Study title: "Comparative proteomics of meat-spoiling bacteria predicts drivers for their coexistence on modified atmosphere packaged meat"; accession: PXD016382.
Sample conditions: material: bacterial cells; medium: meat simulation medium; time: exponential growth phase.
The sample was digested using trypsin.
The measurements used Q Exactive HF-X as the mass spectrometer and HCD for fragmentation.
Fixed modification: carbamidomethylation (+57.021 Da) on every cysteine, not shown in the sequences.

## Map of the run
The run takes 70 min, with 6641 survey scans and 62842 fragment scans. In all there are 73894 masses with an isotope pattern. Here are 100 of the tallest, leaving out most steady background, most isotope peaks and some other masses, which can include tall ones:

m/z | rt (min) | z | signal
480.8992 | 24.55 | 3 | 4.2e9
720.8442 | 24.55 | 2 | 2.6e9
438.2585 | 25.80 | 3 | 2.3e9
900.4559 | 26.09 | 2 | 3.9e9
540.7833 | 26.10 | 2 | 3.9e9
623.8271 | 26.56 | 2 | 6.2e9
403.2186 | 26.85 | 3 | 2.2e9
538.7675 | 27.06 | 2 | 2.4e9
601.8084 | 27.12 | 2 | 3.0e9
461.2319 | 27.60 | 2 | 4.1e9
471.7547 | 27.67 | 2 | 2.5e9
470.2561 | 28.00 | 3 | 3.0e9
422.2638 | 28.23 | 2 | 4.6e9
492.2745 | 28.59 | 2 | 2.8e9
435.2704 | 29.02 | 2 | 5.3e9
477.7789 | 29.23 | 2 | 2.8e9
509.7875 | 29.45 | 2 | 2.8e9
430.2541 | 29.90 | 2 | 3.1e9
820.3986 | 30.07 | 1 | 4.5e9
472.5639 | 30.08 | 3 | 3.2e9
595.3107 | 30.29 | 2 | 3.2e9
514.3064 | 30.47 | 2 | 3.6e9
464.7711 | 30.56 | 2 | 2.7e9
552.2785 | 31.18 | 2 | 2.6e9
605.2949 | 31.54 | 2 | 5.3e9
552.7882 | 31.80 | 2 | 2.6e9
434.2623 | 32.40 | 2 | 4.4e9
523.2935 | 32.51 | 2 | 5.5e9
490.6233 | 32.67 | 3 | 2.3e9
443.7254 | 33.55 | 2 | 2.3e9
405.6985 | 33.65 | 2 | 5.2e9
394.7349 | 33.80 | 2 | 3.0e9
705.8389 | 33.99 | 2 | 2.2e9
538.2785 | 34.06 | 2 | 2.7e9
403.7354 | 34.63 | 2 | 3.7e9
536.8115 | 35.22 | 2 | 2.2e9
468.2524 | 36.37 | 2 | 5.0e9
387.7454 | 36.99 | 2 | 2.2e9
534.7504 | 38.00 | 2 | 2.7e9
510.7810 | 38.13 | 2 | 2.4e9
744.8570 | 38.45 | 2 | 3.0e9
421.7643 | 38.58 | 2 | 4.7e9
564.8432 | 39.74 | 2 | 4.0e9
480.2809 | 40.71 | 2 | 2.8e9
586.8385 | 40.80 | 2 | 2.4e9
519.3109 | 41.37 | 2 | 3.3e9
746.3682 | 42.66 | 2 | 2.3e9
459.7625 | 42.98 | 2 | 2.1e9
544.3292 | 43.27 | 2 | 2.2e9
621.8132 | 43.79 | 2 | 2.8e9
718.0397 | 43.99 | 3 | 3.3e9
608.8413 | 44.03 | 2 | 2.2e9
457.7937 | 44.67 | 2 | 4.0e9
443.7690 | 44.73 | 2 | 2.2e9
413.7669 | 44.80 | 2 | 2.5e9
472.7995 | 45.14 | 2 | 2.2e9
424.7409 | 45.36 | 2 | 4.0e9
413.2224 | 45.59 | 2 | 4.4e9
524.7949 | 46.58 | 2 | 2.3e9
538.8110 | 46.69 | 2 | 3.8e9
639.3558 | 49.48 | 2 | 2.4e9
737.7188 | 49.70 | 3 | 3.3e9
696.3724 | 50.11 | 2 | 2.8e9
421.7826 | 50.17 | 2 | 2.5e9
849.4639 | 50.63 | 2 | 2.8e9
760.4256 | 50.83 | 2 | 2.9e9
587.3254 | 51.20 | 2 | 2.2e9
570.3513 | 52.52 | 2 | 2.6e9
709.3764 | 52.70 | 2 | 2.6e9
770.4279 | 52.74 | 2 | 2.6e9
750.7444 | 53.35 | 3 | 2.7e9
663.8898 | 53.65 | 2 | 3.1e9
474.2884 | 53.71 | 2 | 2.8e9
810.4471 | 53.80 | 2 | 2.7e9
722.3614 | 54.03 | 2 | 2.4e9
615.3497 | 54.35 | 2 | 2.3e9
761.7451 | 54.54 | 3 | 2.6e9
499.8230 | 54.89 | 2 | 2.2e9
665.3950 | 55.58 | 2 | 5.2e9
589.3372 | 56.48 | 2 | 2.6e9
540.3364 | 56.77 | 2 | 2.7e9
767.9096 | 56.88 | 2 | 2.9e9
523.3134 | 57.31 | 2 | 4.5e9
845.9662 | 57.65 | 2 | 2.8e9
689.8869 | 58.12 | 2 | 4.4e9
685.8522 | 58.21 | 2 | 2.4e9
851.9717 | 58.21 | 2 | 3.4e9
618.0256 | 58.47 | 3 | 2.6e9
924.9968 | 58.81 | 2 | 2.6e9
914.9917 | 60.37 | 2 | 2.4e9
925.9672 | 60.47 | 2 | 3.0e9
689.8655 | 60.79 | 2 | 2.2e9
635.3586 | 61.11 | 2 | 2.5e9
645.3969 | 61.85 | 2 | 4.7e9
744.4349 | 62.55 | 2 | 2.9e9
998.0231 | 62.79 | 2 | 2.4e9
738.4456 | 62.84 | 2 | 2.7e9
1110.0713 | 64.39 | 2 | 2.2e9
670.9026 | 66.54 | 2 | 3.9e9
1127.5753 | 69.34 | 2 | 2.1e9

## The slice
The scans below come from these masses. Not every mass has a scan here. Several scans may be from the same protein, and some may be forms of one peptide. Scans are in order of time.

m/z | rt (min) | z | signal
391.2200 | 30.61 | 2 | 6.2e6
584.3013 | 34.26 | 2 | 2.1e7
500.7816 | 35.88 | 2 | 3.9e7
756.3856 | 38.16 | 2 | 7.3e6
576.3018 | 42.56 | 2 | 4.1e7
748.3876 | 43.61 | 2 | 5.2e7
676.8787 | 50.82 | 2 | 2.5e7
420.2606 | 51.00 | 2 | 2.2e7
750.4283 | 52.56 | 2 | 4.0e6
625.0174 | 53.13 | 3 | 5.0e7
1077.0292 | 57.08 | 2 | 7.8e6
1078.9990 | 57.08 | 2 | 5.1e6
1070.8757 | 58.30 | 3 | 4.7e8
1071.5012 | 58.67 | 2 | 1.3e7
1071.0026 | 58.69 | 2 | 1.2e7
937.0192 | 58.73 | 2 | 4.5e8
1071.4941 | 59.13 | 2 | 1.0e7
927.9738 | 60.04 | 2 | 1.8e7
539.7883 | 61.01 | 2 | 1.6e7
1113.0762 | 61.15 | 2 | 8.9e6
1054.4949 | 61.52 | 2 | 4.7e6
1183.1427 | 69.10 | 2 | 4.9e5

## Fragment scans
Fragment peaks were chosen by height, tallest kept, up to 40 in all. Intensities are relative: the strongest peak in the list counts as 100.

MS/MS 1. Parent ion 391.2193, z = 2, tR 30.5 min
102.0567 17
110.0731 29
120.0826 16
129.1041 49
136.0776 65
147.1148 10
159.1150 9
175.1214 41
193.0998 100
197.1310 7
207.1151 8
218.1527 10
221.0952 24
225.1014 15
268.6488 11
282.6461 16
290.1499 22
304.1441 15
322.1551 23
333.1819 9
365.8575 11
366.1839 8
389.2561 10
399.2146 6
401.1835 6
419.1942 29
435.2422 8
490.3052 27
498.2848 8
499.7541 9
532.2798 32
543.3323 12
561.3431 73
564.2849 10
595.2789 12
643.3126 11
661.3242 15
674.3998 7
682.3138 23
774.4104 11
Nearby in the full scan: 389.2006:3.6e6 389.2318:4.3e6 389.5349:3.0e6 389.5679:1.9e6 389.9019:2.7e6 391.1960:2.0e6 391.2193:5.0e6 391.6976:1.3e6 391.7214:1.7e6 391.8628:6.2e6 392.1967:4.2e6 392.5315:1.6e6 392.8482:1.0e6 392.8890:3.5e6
Peak assignments: 136.0776 is imm(Y), 175.1214 is y1, 193.0998 is a2, 221.0952 is b2, 389.2561 is y3, 490.3052 is y4, 543.3323 is y5-H2O, 561.3431 is y5
Rank 1: GYATITR (90%)
From: Terminase large subunit (KIJ07_01025, A0ABS7V202, Leuconostoc gelidum)

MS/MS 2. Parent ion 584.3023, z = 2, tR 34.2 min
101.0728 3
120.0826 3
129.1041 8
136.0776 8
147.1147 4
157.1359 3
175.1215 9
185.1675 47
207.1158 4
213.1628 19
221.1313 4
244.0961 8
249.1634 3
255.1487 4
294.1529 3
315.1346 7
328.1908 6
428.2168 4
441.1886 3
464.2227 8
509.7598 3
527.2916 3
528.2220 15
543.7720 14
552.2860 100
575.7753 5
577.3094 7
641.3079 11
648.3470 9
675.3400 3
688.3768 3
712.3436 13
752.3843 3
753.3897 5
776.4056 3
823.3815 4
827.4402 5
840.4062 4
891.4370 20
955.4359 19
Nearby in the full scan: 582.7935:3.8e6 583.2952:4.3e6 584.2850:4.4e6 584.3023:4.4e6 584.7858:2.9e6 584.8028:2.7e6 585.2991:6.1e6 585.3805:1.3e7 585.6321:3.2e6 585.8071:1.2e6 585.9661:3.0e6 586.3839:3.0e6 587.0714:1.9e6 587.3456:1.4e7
Peak assignments: 101.0728 is imm(Q), 129.1041 is y1-H2O, 147.1147 is y1, 185.1675 is a2, 213.1628 is b2, 294.1529 is y2, 315.1346 is internal DQA, 328.1908 is b3, 428.2168 is internal LDQA, 441.1886 is y3, 464.2227 is y4-CH4SO, 527.2916 is b5, 528.2220 is y4, 577.3094 is y5-CH4SO, 641.3079 is y5, 648.3470 is y6-CH4SO, 712.3436 is y6, 776.4056 is y7-CH4SO, 823.3815 is y7-NH3, 840.4062 is y7, 891.4370 is y8-CH4SO, 955.4359 is y8
Rank 1: VLDQALSM(ox)M(ox)K (90%)
From: PTS sugar transporter subunit IIB (RAK27_08310, A0AAW9K8Q3)

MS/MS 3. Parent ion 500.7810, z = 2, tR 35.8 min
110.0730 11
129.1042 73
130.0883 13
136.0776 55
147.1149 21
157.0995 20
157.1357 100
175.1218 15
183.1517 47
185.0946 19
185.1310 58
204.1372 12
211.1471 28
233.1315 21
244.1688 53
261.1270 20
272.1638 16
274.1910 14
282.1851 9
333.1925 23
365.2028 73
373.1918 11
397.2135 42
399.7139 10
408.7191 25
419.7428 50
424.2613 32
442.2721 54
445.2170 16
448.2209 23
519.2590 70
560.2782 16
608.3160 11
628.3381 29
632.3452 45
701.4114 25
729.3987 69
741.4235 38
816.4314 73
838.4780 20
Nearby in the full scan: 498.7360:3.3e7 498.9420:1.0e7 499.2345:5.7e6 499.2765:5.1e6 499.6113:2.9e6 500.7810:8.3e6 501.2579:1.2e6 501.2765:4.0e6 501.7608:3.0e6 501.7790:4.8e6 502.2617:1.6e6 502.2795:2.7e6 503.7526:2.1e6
Peak assignments: 157.0995 is internal SP-CO, 157.1357 is a2, 175.1218 is y1, 183.1517 is internal PL-CO, 185.0946 is internal SP, 185.1310 is b2, 211.1471 is internal PL, 244.1688 is a3, 272.1638 is b3, 282.1851 is internal PLA, 333.1925 is y3, 365.2028 is y7^2+, 397.2135 is internal PLAD, 399.7139 is y8-H2O^2+, 408.7191 is y8^2+, 448.2209 is y4, 519.2590 is y5, 632.3452 is y6, 729.3987 is y7, 816.4314 is y8
Rank 1: AISPLADSAR (99%)
From: ABC transporter permease (RAK27_07315, A0AAW9JY86)

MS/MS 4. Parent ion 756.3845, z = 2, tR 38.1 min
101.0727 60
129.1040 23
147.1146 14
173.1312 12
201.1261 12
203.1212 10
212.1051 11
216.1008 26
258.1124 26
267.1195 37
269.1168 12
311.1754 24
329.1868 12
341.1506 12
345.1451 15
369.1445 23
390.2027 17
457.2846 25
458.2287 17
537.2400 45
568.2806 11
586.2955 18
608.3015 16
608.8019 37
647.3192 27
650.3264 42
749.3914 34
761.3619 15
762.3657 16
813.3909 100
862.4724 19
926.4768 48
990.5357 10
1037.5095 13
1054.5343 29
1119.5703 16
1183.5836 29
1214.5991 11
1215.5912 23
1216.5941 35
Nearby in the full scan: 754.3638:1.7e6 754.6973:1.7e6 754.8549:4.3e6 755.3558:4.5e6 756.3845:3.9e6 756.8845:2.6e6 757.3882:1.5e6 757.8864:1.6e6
Peak assignments: 101.0727 is imm(Q), 129.1040 is y1-H2O, 147.1146 is y1, 173.1312 is a2, 201.1261 is b2, 216.1008 is internal SQ, 258.1124 is internal QE, 311.1754 is b3-H2O, 329.1868 is b3, 345.1451 is internal SQE, 390.2027 is y3, 458.2287 is b4, 537.2400 is y4, 568.2806 is b5-H2O, 586.2955 is b5, 647.3192 is y10-H2O^2+, 650.3264 is y5, 749.3914 is y6-CH4SO, 813.3909 is y6, 862.4724 is y7-CH4SO, 926.4768 is y7, 990.5357 is y8-CH4SO, 1037.5095 is y8-NH3, 1054.5343 is y8, 1183.5836 is y9
Rank 1: LSQEQIYIM(ox)NEK (99%)
From: ABC transporter permease (RAK27_07315, A0AAW9JY86)

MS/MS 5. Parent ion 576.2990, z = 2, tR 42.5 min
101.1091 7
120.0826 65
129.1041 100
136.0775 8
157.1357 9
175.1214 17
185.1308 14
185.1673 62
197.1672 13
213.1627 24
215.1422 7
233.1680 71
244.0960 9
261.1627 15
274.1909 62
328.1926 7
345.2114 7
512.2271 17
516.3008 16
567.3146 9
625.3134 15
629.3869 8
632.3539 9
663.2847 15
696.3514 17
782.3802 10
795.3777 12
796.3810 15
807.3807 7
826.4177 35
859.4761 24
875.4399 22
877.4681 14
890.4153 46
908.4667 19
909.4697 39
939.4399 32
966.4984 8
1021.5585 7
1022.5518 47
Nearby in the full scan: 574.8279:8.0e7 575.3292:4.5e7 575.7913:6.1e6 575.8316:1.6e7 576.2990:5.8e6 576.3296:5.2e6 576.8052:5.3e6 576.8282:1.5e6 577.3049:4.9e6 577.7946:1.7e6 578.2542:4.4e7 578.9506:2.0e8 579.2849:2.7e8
Compared with scan 2, this peptide measures about 16.01 Da lighter. The peaks in common include scan 2's b2 and b3. Moved by the same mass: scan 2's y4 to 512.2271, y5 to 625.3134, y6 to 696.3514, y8 to 939.4399.
Peak assignments: 101.1091 is imm(K), 129.1041 is y1-H2O, 185.1673 is a2, 213.1627 is b2, 328.1926 is b3, 512.2271 is y4, 625.3134 is y5, 632.3539 is y6-CH4SO, 696.3514 is y6, 807.3807 is y7-NH3, 875.4399 is y8-CH4SO, 939.4399 is y8
Rank 1: VLDQALSMM(ox)K (50%) or VLDQALSM(ox)MK (45%)
The doubt is over which residue is modified.
From: PTS sugar transporter subunit IIB (RAK27_08310, A0AAW9K8Q3)

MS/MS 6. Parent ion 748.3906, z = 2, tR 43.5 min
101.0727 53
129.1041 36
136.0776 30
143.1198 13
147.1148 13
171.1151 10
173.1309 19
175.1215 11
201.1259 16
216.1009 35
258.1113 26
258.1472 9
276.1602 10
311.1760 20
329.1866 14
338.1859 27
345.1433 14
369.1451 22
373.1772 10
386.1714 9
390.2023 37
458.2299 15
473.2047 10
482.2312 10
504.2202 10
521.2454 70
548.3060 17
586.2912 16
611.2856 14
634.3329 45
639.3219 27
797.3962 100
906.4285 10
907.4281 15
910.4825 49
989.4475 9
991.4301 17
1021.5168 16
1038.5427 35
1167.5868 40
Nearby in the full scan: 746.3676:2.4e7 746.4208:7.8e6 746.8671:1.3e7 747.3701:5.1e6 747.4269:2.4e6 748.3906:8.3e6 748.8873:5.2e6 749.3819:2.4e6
Relative to scan 4, the neutral mass is about 15.99 Da lighter. The peaks in common include that scan's b2, b3, b4, b5, y1 and y3. Shifted by that mass: that scan's y4 to 521.2454, y5 to 634.3329, y6 to 797.3962, y7 to 910.4825, y8 to 1038.5427.
Peak assignments: 101.0727 is imm(Q), 129.1041 is y1-H2O, 136.0776 is imm(Y), 147.1148 is y1, 173.1309 is a2, 201.1259 is b2, 216.1009 is internal SQ, 258.1113 is internal QE, 258.1472 is y2-H2O, 276.1602 is y2, 311.1760 is b3-H2O, 329.1866 is b3, 345.1433 is internal SQE, 373.1772 is y3-NH3, 386.1714 is internal QEQ, 390.2023 is y3, 458.2299 is b4, 473.2047 is internal SQEQ, 504.2202 is y4-NH3, 521.2454 is y4, 586.2912 is b5, 634.3329 is y5, 639.3219 is y10-H2O^2+, 797.3962 is y6, 910.4825 is y7, 1021.5168 is y8-NH3, 1038.5427 is y8, 1167.5868 is y9
Rank 1: LSQEQIYIMNEK (99%)
From: ABC transporter permease (RAK27_07315, A0AAW9JY86)

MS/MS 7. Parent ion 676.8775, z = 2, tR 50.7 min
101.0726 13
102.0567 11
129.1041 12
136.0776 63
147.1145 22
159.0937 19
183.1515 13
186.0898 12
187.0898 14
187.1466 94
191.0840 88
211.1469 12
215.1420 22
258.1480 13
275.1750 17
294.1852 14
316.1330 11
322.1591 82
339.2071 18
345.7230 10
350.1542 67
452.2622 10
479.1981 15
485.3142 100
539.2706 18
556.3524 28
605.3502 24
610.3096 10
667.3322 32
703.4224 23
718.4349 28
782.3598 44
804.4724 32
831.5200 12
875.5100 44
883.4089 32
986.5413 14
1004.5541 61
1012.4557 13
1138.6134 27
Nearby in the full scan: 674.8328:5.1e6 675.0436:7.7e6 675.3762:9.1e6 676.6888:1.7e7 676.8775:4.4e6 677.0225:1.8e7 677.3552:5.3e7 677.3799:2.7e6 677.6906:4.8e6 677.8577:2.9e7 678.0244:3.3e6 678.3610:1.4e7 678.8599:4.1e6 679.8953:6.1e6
Peak assignments: 136.0776 is imm(Y), 147.1145 is y1, 187.1466 is a2, 215.1420 is b2, 1138.6134 is y10
Rank 1: TLSDGETLLIYK (60%)
From: Excisionase family DNA-binding protein (RAK27_06240, A0AAW9K4R5), if the peptide is right

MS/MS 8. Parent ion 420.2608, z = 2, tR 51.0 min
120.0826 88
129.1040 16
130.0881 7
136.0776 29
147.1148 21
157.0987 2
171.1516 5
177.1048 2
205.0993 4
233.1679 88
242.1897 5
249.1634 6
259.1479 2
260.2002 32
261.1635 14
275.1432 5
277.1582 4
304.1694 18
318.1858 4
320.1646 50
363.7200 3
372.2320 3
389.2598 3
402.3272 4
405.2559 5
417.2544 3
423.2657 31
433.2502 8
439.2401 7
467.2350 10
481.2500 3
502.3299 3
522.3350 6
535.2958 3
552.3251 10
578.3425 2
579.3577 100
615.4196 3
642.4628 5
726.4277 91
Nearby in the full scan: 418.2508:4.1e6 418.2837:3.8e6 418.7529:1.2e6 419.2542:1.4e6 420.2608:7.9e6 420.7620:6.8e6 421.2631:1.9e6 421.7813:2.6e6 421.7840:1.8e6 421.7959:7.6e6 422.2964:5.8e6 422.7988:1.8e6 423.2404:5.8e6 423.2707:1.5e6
Peak assignments: 120.0826 is imm(F), 129.1040 is y1-H2O, 130.0881 is y1-NH3, 136.0776 is imm(Y), 147.1148 is y1, 157.0987 is internal GV, 177.1048 is internal FG-CO, 205.0993 is internal FG, 233.1679 is a2, 242.1897 is y2-H2O, 249.1634 is internal YL-CO, 260.2002 is y2, 261.1635 is b2, 277.1582 is internal YL, 304.1694 is internal FGV, 318.1858 is b3, 320.1646 is internal GVY, 363.7200 is y6^2+, 389.2598 is a4, 405.2559 is y3-H2O, 417.2544 is b4, 423.2657 is y3, 433.2502 is internal GVYL, 467.2350 is internal FGVY, 522.3350 is y4, 579.3577 is y5, 726.4277 is y6
Rank 1: IFGVYLK (99%)
From: ABC transporter permease (RAK27_07315, A0AAW9JY86)

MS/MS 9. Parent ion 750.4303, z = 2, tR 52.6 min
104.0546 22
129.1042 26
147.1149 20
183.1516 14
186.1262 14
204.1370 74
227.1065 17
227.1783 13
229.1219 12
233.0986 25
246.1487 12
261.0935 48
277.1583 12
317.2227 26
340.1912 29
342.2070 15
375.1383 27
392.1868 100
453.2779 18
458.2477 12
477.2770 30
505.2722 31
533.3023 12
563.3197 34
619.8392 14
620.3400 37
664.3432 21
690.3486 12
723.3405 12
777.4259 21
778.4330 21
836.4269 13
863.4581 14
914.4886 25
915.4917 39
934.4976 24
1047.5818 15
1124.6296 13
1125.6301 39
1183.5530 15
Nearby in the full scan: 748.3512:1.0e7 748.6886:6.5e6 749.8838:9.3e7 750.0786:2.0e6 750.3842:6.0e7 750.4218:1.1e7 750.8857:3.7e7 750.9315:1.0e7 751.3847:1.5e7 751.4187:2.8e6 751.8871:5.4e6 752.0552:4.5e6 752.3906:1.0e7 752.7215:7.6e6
Peak assignments: -
Rank 1: unknown

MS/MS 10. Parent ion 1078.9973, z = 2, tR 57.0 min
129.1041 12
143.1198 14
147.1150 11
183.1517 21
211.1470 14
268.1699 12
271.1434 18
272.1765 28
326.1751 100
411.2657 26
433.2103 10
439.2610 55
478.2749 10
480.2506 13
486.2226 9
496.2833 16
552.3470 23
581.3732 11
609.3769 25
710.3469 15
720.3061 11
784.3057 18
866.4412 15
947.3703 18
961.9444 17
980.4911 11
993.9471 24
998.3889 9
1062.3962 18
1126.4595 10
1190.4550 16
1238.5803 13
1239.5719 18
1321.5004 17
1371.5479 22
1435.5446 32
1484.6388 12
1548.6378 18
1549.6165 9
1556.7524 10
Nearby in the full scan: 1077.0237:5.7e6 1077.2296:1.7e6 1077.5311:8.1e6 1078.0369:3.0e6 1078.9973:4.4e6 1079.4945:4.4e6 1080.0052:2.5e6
Peak assignments: 129.1041 is y1-H2O, 143.1198 is a2, 147.1150 is y1, 268.1699 is b3, 326.1751 is internal PLD, 433.2103 is y4, 439.2610 is internal IPLD, 478.2749 is b5-H2O, 496.2833 is b5, 552.3470 is internal PLDII, 720.3061 is y7-CH4SO, 784.3057 is y7, 947.3703 is y8, 961.9444 is y17-CH4SO^2+, 993.9471 is y17^2+, 1062.3962 is y9, 1126.4595 is y10-CH4SO, 1190.4550 is y10, 1321.5004 is y11, 1371.5479 is y12-CH4SO, 1435.5446 is y12, 1484.6388 is y13-CH4SO, 1548.6378 is y13
Rank 1: GIPLDIINMQDYGM(ox)M(ox)NGDK (99%)
From: PTS sugar transporter subunit IIB (RAK27_08310, A0AAW9K8Q3)

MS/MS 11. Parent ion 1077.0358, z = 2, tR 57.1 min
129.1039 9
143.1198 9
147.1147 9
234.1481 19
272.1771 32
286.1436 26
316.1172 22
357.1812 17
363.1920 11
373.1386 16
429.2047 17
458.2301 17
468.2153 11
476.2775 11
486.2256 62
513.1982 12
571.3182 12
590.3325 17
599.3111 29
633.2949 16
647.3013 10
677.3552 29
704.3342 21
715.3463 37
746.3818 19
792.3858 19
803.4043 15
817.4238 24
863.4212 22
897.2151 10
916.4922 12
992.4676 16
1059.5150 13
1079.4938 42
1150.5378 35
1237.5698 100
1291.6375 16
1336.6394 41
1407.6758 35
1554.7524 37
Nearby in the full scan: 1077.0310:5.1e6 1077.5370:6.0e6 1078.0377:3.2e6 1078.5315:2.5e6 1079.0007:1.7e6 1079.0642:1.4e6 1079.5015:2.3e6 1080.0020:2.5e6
Peak assignments: 129.1039 is y1-H2O, 143.1198 is a2, 147.1147 is y1, 234.1481 is y2, 286.1436 is b3, 316.1172 is internal DAE, 357.1812 is b4, 363.1920 is y3, 429.2047 is internal IDAE, 458.2301 is a5, 468.2153 is b5-H2O, 476.2775 is y4, 486.2256 is b5, 571.3182 is a6, 599.3111 is b6, 677.3552 is y6, 746.3818 is b7, 792.3858 is y7, 817.4238 is b8, 863.4212 is y8, 916.4922 is b9, 992.4676 is y9, 1079.4938 is y10, 1150.5378 is y11, 1237.5698 is y12, 1336.6394 is y13, 1407.6758 is y14, 1554.7524 is y15
Rank 1: GIDAEIFAVSASEADSNLESK (99%)
From: PTS sugar transporter subunit IIB (RAK27_08310, A0AAW9K8Q3)

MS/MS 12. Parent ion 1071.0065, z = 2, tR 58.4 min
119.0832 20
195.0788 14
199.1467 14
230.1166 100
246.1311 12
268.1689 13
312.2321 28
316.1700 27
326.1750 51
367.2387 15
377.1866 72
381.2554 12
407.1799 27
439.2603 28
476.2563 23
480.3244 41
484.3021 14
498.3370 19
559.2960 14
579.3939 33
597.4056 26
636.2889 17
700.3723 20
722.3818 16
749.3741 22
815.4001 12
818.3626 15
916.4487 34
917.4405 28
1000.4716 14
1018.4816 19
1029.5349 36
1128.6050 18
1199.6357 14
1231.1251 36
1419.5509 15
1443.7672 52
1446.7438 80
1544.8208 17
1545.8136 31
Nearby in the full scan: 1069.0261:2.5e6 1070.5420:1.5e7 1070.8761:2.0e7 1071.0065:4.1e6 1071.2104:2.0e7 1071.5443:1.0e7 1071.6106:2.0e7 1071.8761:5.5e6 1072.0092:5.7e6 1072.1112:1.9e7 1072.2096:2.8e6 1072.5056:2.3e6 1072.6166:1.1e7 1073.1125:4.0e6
Peak assignments: 268.1689 is b3, 381.2554 is b4, 1419.5509 is y12
Rank 1: GIPLDIINM(ox)QDYGMMNGDK (30%) or GIPLDIINMQDYGMM(ox)NGDK (15%) or GIPLDIINMQDYGM(ox)MNGDK (15%)
The doubt is over which residue is modified.
From: PTS sugar transporter subunit IIB (RAK27_08310, A0AAW9K8Q3), if the peptide is right

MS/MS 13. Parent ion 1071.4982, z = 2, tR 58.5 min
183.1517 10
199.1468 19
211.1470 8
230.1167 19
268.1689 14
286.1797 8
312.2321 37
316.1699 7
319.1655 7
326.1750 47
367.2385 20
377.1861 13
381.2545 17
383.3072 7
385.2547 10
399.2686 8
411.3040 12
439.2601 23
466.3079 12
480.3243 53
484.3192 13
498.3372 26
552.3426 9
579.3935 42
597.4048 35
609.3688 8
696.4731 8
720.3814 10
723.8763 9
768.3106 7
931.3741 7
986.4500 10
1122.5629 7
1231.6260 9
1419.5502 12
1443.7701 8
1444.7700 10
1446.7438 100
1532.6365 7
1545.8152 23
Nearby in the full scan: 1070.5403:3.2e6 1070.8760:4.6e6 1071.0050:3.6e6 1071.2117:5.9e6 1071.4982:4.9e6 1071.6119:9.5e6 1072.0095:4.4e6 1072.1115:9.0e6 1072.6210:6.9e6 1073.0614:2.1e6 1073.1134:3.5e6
Peak assignments: 268.1689 is b3, 319.1655 is y3, 381.2545 is b4, 609.3688 is b6, 768.3106 is y7, 931.3741 is y8, 1419.5502 is y12, 1532.6365 is y13
Rank 1: GIPLDIINMQDYGM(ox)MNGDK selected as M+1 (45%) or GIPLDIINMQDYGMM(ox)NGDK selected as M+1 (40%)
The doubt is over which residue is modified.
From: PTS sugar transporter subunit IIB (RAK27_08310, A0AAW9K8Q3)

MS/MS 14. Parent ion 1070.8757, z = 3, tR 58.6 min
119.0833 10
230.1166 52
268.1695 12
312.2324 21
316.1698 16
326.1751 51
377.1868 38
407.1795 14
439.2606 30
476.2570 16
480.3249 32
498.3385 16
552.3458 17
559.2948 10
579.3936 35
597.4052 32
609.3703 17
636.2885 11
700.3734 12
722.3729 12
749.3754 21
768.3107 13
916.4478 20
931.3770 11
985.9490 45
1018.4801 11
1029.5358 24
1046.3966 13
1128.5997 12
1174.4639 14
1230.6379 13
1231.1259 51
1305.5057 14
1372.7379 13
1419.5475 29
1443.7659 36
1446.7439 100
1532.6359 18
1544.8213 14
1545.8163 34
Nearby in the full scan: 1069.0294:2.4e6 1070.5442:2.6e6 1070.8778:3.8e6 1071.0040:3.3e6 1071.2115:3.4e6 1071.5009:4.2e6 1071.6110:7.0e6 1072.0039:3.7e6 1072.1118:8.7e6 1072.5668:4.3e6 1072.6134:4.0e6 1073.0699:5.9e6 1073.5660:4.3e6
Peak assignments: 768.3107 is y7, 931.3770 is y8, 985.9490 is y17^2+, 1046.3966 is y9, 1174.4639 is y10, 1305.5057 is y11, 1419.5475 is y12, 1532.6359 is y13
Rank 1: AQFEPKVAAKGIPLDIINMQDYGMM(ox)NGDK (50%) or AQFEPKVAAKGIPLDIINMQDYGM(ox)MNGDK (35%)
The doubt is over which residue is modified.
From: PTS sugar transporter subunit IIB (RAK27_08310, A0AAW9K8Q3)
Probable second peptide in the scan: TQFVCIPTTSGTGSEVTPFAVITDSETHVK/3 at m/z 1070.53, with 230.1166 is b2, 377.1868 is b3, 476.2570 is b4, 636.2885 is b5, 700.3734 is y6, 749.3754 is b6, 916.4478 is y8, 1029.5358 is y9, 1128.5997 is y10, 1443.7659 is y13, 1544.8213 is y14

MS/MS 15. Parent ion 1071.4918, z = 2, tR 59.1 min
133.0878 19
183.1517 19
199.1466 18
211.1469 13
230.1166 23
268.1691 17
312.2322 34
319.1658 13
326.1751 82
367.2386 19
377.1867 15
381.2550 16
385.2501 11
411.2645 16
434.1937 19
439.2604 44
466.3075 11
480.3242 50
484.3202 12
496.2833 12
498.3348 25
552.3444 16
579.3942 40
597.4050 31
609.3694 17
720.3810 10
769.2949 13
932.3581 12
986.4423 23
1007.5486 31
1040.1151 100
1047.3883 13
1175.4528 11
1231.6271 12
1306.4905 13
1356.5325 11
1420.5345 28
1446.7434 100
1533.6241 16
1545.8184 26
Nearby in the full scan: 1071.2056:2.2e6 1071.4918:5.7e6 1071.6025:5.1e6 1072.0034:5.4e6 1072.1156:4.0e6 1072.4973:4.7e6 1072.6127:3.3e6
Compared with scan 10, this peptide measures about 15.01 Da lighter. Shared peaks include that scan's b3 and b5. Moved by the same mass: scan 10's y7 to 769.2949, y8 to 932.3581, y9 to 1047.3883, y10 to 1175.4528, y11 to 1306.4905.
Peak assignments: 268.1691 is b3, 319.1658 is y3, 326.1751 is internal PLD, 381.2550 is b4, 434.1937 is y4, 439.2604 is internal IPLD, 496.2833 is b5, 552.3444 is internal PLDII, 609.3694 is b6, 769.2949 is y7, 932.3581 is y8, 986.4423 is y17^2+, 1047.3883 is y9, 1175.4528 is y10, 1306.4905 is y11, 1356.5325 is y12-CH4SO, 1420.5345 is y12, 1533.6241 is y13
Rank 1: GIPLDIINMQDYGM(ox)MN(deam)GDK (50%) or GIPLDIINMQDYGMM(ox)N(deam)GDK (50%)
The doubt is over which residue is modified.
From: PTS sugar transporter subunit IIB (RAK27_08310, A0AAW9K8Q3)

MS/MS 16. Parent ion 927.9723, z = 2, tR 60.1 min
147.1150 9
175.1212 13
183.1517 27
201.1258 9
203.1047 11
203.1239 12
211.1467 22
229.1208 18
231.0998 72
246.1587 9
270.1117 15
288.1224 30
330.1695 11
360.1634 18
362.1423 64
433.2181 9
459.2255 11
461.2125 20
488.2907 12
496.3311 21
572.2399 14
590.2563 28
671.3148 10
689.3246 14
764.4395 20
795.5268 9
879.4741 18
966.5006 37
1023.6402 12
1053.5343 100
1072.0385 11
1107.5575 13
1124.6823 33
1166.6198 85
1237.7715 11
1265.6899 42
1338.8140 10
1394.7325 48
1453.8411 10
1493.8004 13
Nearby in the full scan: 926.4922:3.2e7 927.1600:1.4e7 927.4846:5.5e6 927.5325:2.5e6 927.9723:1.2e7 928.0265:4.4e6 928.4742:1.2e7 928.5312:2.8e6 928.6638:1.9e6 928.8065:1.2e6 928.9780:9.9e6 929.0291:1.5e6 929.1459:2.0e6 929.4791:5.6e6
Peak assignments: 175.1212 is y1, 201.1258 is internal LS, 203.1047 is a2, 229.1208 is internal VE, 231.0998 is b2, 246.1587 is y2, 360.1634 is internal EMV, 362.1423 is b3, 433.2181 is a4, 461.2125 is b4, 488.2907 is y4, 572.2399 is b5-H2O, 590.2563 is b5, 671.3148 is b6-H2O, 689.3246 is b6, 764.4395 is y6, 879.4741 is y7, 966.5006 is y8, 1053.5343 is y9, 1166.6198 is y10, 1265.6899 is y11, 1394.7325 is y12, 1493.8004 is y13
Rank 1: TEMVEVLSSDYIELAR (99%)
From: ABC transporter permease (RAK27_07315, A0AAW9JY86)

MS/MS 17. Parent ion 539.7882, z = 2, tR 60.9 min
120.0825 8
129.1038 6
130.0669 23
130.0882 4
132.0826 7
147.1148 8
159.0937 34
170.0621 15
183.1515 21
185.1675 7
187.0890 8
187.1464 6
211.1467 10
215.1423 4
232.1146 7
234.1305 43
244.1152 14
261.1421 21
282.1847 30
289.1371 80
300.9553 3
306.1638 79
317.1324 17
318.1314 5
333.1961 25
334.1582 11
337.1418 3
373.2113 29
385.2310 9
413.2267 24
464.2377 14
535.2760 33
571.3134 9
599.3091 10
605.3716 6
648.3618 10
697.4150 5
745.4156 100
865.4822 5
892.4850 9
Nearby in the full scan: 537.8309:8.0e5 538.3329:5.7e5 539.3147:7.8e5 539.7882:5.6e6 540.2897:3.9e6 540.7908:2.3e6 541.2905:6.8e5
Peak assignments: 120.0825 is imm(F), 129.1038 is y1-H2O, 130.0882 is y1-NH3, 147.1148 is y1, 159.0937 is imm(W), 183.1515 is internal PI-CO, 211.1467 is internal PI, 282.1847 is internal PIA, 306.1638 is a2, 318.1314 is internal MW, 333.1961 is y2, 334.1582 is b2, 373.2113 is y6^2+, 413.2267 is internal PIAM, 464.2377 is y3, 535.2760 is y4, 599.3091 is internal PIAMW, 648.3618 is y5, 745.4156 is y6, 892.4850 is y7
Rank 1: WFPIAMWK (99%)
From: ABC transporter permease (RAK27_07315, A0AAW9JY86)

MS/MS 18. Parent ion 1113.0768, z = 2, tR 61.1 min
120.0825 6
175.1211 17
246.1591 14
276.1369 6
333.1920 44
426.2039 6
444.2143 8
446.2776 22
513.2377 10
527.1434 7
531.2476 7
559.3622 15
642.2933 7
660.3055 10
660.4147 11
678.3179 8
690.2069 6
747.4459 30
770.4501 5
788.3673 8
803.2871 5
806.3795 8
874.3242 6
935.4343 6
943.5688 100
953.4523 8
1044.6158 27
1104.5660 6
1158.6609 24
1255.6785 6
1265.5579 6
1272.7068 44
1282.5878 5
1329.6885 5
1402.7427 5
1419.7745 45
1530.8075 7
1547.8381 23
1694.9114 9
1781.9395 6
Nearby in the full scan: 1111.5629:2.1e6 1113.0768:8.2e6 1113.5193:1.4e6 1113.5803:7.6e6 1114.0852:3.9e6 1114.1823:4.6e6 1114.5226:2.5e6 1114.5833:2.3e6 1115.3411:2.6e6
Peak assignments: 120.0825 is imm(F), 175.1211 is y1, 246.1591 is y2, 276.1369 is internal FQ, 333.1920 is y3, 426.2039 is b5-H2O, 444.2143 is b5, 446.2776 is y4, 513.2377 is b6-H2O, 531.2476 is b6, 559.3622 is y5, 660.3055 is b7-H2O, 660.4147 is y6, 678.3179 is b7, 747.4459 is y7, 788.3673 is b8-H2O, 806.3795 is b8, 935.4343 is b9-H2O, 943.5688 is y9, 953.4523 is b9, 1044.6158 is y10, 1104.5660 is precursor-NH3^2+, 1158.6609 is y11, 1255.6785 is y12-NH3, 1265.5579 is b12-NH3, 1272.7068 is y12, 1282.5878 is b12, 1402.7427 is y13-NH3, 1419.7745 is y13, 1530.8075 is y14-NH3, 1547.8381 is y14, 1694.9114 is y15, 1781.9395 is y16
Rank 1: GDLGTSFQFNNTPVSTLLSAR (99%)
From: ABC transporter permease (RAK27_07315, A0AAW9JY86)

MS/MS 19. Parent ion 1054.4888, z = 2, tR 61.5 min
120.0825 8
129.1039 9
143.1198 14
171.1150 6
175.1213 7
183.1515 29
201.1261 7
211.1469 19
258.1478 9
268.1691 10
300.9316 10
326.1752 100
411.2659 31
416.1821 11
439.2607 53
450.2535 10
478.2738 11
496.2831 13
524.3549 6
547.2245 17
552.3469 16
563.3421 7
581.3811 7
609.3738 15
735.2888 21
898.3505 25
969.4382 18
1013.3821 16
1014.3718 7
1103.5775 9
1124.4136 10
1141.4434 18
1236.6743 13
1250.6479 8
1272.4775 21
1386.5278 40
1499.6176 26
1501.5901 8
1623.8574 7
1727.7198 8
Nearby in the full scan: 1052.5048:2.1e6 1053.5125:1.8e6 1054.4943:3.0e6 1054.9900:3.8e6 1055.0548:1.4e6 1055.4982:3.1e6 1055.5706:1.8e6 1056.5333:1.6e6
Compared with scan 10, this peptide measures about 49.02 Da lighter. Recurring here: scan 10's b3 and b5. Moved by the same mass: scan 10's y7 to 735.2888, y8 to 898.3505, y9 to 1013.3821, y10 to 1141.4434, y11 to 1272.4775.
Peak assignments: 129.1039 is y1-H2O, 143.1198 is a2, 171.1150 is b2, 183.1515 is internal IP-CO, 211.1469 is internal IP, 268.1691 is b3, 326.1752 is internal PLD, 416.1821 is y4, 439.2607 is internal IPLD, 478.2738 is b5-H2O, 496.2831 is b5, 547.2245 is y5, 552.3469 is internal PLDII, 609.3738 is b6, 735.2888 is y7, 898.3505 is y8, 969.4382 is y17^2+, 1013.3821 is y9, 1124.4136 is y10-NH3, 1141.4434 is y10, 1272.4775 is y11, 1386.5278 is y12, 1499.6176 is y13, 1727.7198 is y15
Rank 1: GIPLDIINMQDYGMMN(-nh3)GDK (70%)
From: PTS sugar transporter subunit IIB (RAK27_08310, A0AAW9K8Q3), if the peptide is right

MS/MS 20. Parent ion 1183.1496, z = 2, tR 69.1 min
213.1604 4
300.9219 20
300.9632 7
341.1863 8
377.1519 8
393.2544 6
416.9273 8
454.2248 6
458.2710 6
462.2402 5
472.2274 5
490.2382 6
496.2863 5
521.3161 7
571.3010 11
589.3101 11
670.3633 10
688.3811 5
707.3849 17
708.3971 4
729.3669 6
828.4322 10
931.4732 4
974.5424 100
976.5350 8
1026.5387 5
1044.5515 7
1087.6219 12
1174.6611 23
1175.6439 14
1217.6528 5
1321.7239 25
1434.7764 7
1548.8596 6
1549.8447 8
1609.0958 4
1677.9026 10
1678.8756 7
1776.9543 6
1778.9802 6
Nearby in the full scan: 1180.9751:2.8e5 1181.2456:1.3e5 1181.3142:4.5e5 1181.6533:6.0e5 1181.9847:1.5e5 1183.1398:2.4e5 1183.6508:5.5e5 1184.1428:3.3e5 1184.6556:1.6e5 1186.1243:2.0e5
Peak assignments: 213.1604 is internal LV, 377.1519 is b4, 393.2544 is y3, 462.2402 is a5, 472.2274 is b5-H2O, 490.2382 is b5, 521.3161 is y4, 571.3010 is b6-H2O, 589.3101 is b6, 670.3633 is b7-H2O, 688.3811 is b7, 707.3849 is y6, 931.4732 is b9, 974.5424 is y9, 1026.5387 is b10-H2O, 1044.5515 is b10, 1087.6219 is y10, 1174.6611 is y11, 1321.7239 is y12, 1548.8596 is y14, 1677.9026 is y15, 1776.9543 is y16
Rank 1: MTGSLVVENIFSIPGIGEQFVK (99%)
From: ABC transporter permease (RAK27_07315, A0AAW9JY86)

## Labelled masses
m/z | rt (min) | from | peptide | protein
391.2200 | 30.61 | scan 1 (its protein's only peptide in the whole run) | GYATITR | Terminase large subunit (A0ABS7V202) (rests on one peptide)
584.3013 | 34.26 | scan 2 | VLDQALSM(ox)M(ox)K | PTS sugar transporter subunit IIB (A0AAW9K8Q3)
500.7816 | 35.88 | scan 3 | AISPLADSAR | ABC transporter permease (A0AAW9JY86)
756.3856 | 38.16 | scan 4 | LSQEQIYIM(ox)NEK | ABC transporter permease (A0AAW9JY86)
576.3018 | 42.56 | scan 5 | VLDQALSMM(ox)K (site uncertain) | PTS sugar transporter subunit IIB (A0AAW9K8Q3)
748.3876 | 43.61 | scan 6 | LSQEQIYIMNEK | ABC transporter permease (A0AAW9JY86)
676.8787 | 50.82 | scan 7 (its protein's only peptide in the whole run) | TLSDGETLLIYK (uncertain) | Excisionase family DNA-binding protein (A0AAW9K4R5), if the peptide is right (rests on one peptide)
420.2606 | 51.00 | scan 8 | IFGVYLK | ABC transporter permease (A0AAW9JY86)
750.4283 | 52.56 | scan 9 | unassigned | -
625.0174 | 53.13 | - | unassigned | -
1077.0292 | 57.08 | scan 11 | GIDAEIFAVSASEADSNLESK | PTS sugar transporter subunit IIB (A0AAW9K8Q3)
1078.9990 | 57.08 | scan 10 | GIPLDIINMQDYGM(ox)M(ox)NGDK | PTS sugar transporter subunit IIB (A0AAW9K8Q3)
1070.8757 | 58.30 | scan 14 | AQFEPKVAAKGIPLDIINMQDYGMM(ox)NGDK (site uncertain) | PTS sugar transporter subunit IIB (A0AAW9K8Q3)
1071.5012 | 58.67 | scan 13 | GIPLDIINMQDYGM(ox)MNGDK selected as M+1 (site uncertain) | PTS sugar transporter subunit IIB (A0AAW9K8Q3)
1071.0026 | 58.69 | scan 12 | GIPLDIINM(ox)QDYGMMNGDK (only a guess) | PTS sugar transporter subunit IIB (A0AAW9K8Q3), if the peptide is right
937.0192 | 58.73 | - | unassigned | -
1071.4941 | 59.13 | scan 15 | GIPLDIINMQDYGM(ox)MN(deam)GDK (site uncertain) | PTS sugar transporter subunit IIB (A0AAW9K8Q3)
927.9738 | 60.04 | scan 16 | TEMVEVLSSDYIELAR | ABC transporter permease (A0AAW9JY86)
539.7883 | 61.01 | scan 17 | WFPIAMWK | ABC transporter permease (A0AAW9JY86)
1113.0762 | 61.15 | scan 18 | GDLGTSFQFNNTPVSTLLSAR | ABC transporter permease (A0AAW9JY86)
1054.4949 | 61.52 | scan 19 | GIPLDIINMQDYGMMN(-nh3)GDK (uncertain) | PTS sugar transporter subunit IIB (A0AAW9K8Q3), if the peptide is right
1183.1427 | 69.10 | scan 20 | MTGSLVVENIFSIPGIGEQFVK | ABC transporter permease (A0AAW9JY86)

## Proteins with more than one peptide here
- Scans 2, 5, 10, 11, 13, 14 and 15: 4 peptides of PTS sugar transporter subunit IIB (RAK27_08310, A0AAW9K8Q3). These scans cover residues 31-51 and 67-105 of its 105 residues. Scans 12 and 19 may belong here too.
- Scans 3, 4, 6, 8, 16, 17, 18 and 20: 7 peptides of ABC transporter permease (RAK27_07315, A0AAW9JY86). These scans cover residues 44-55, 76-96, 156-170, 184-193, 197-212 and 246-267 of its 313 residues.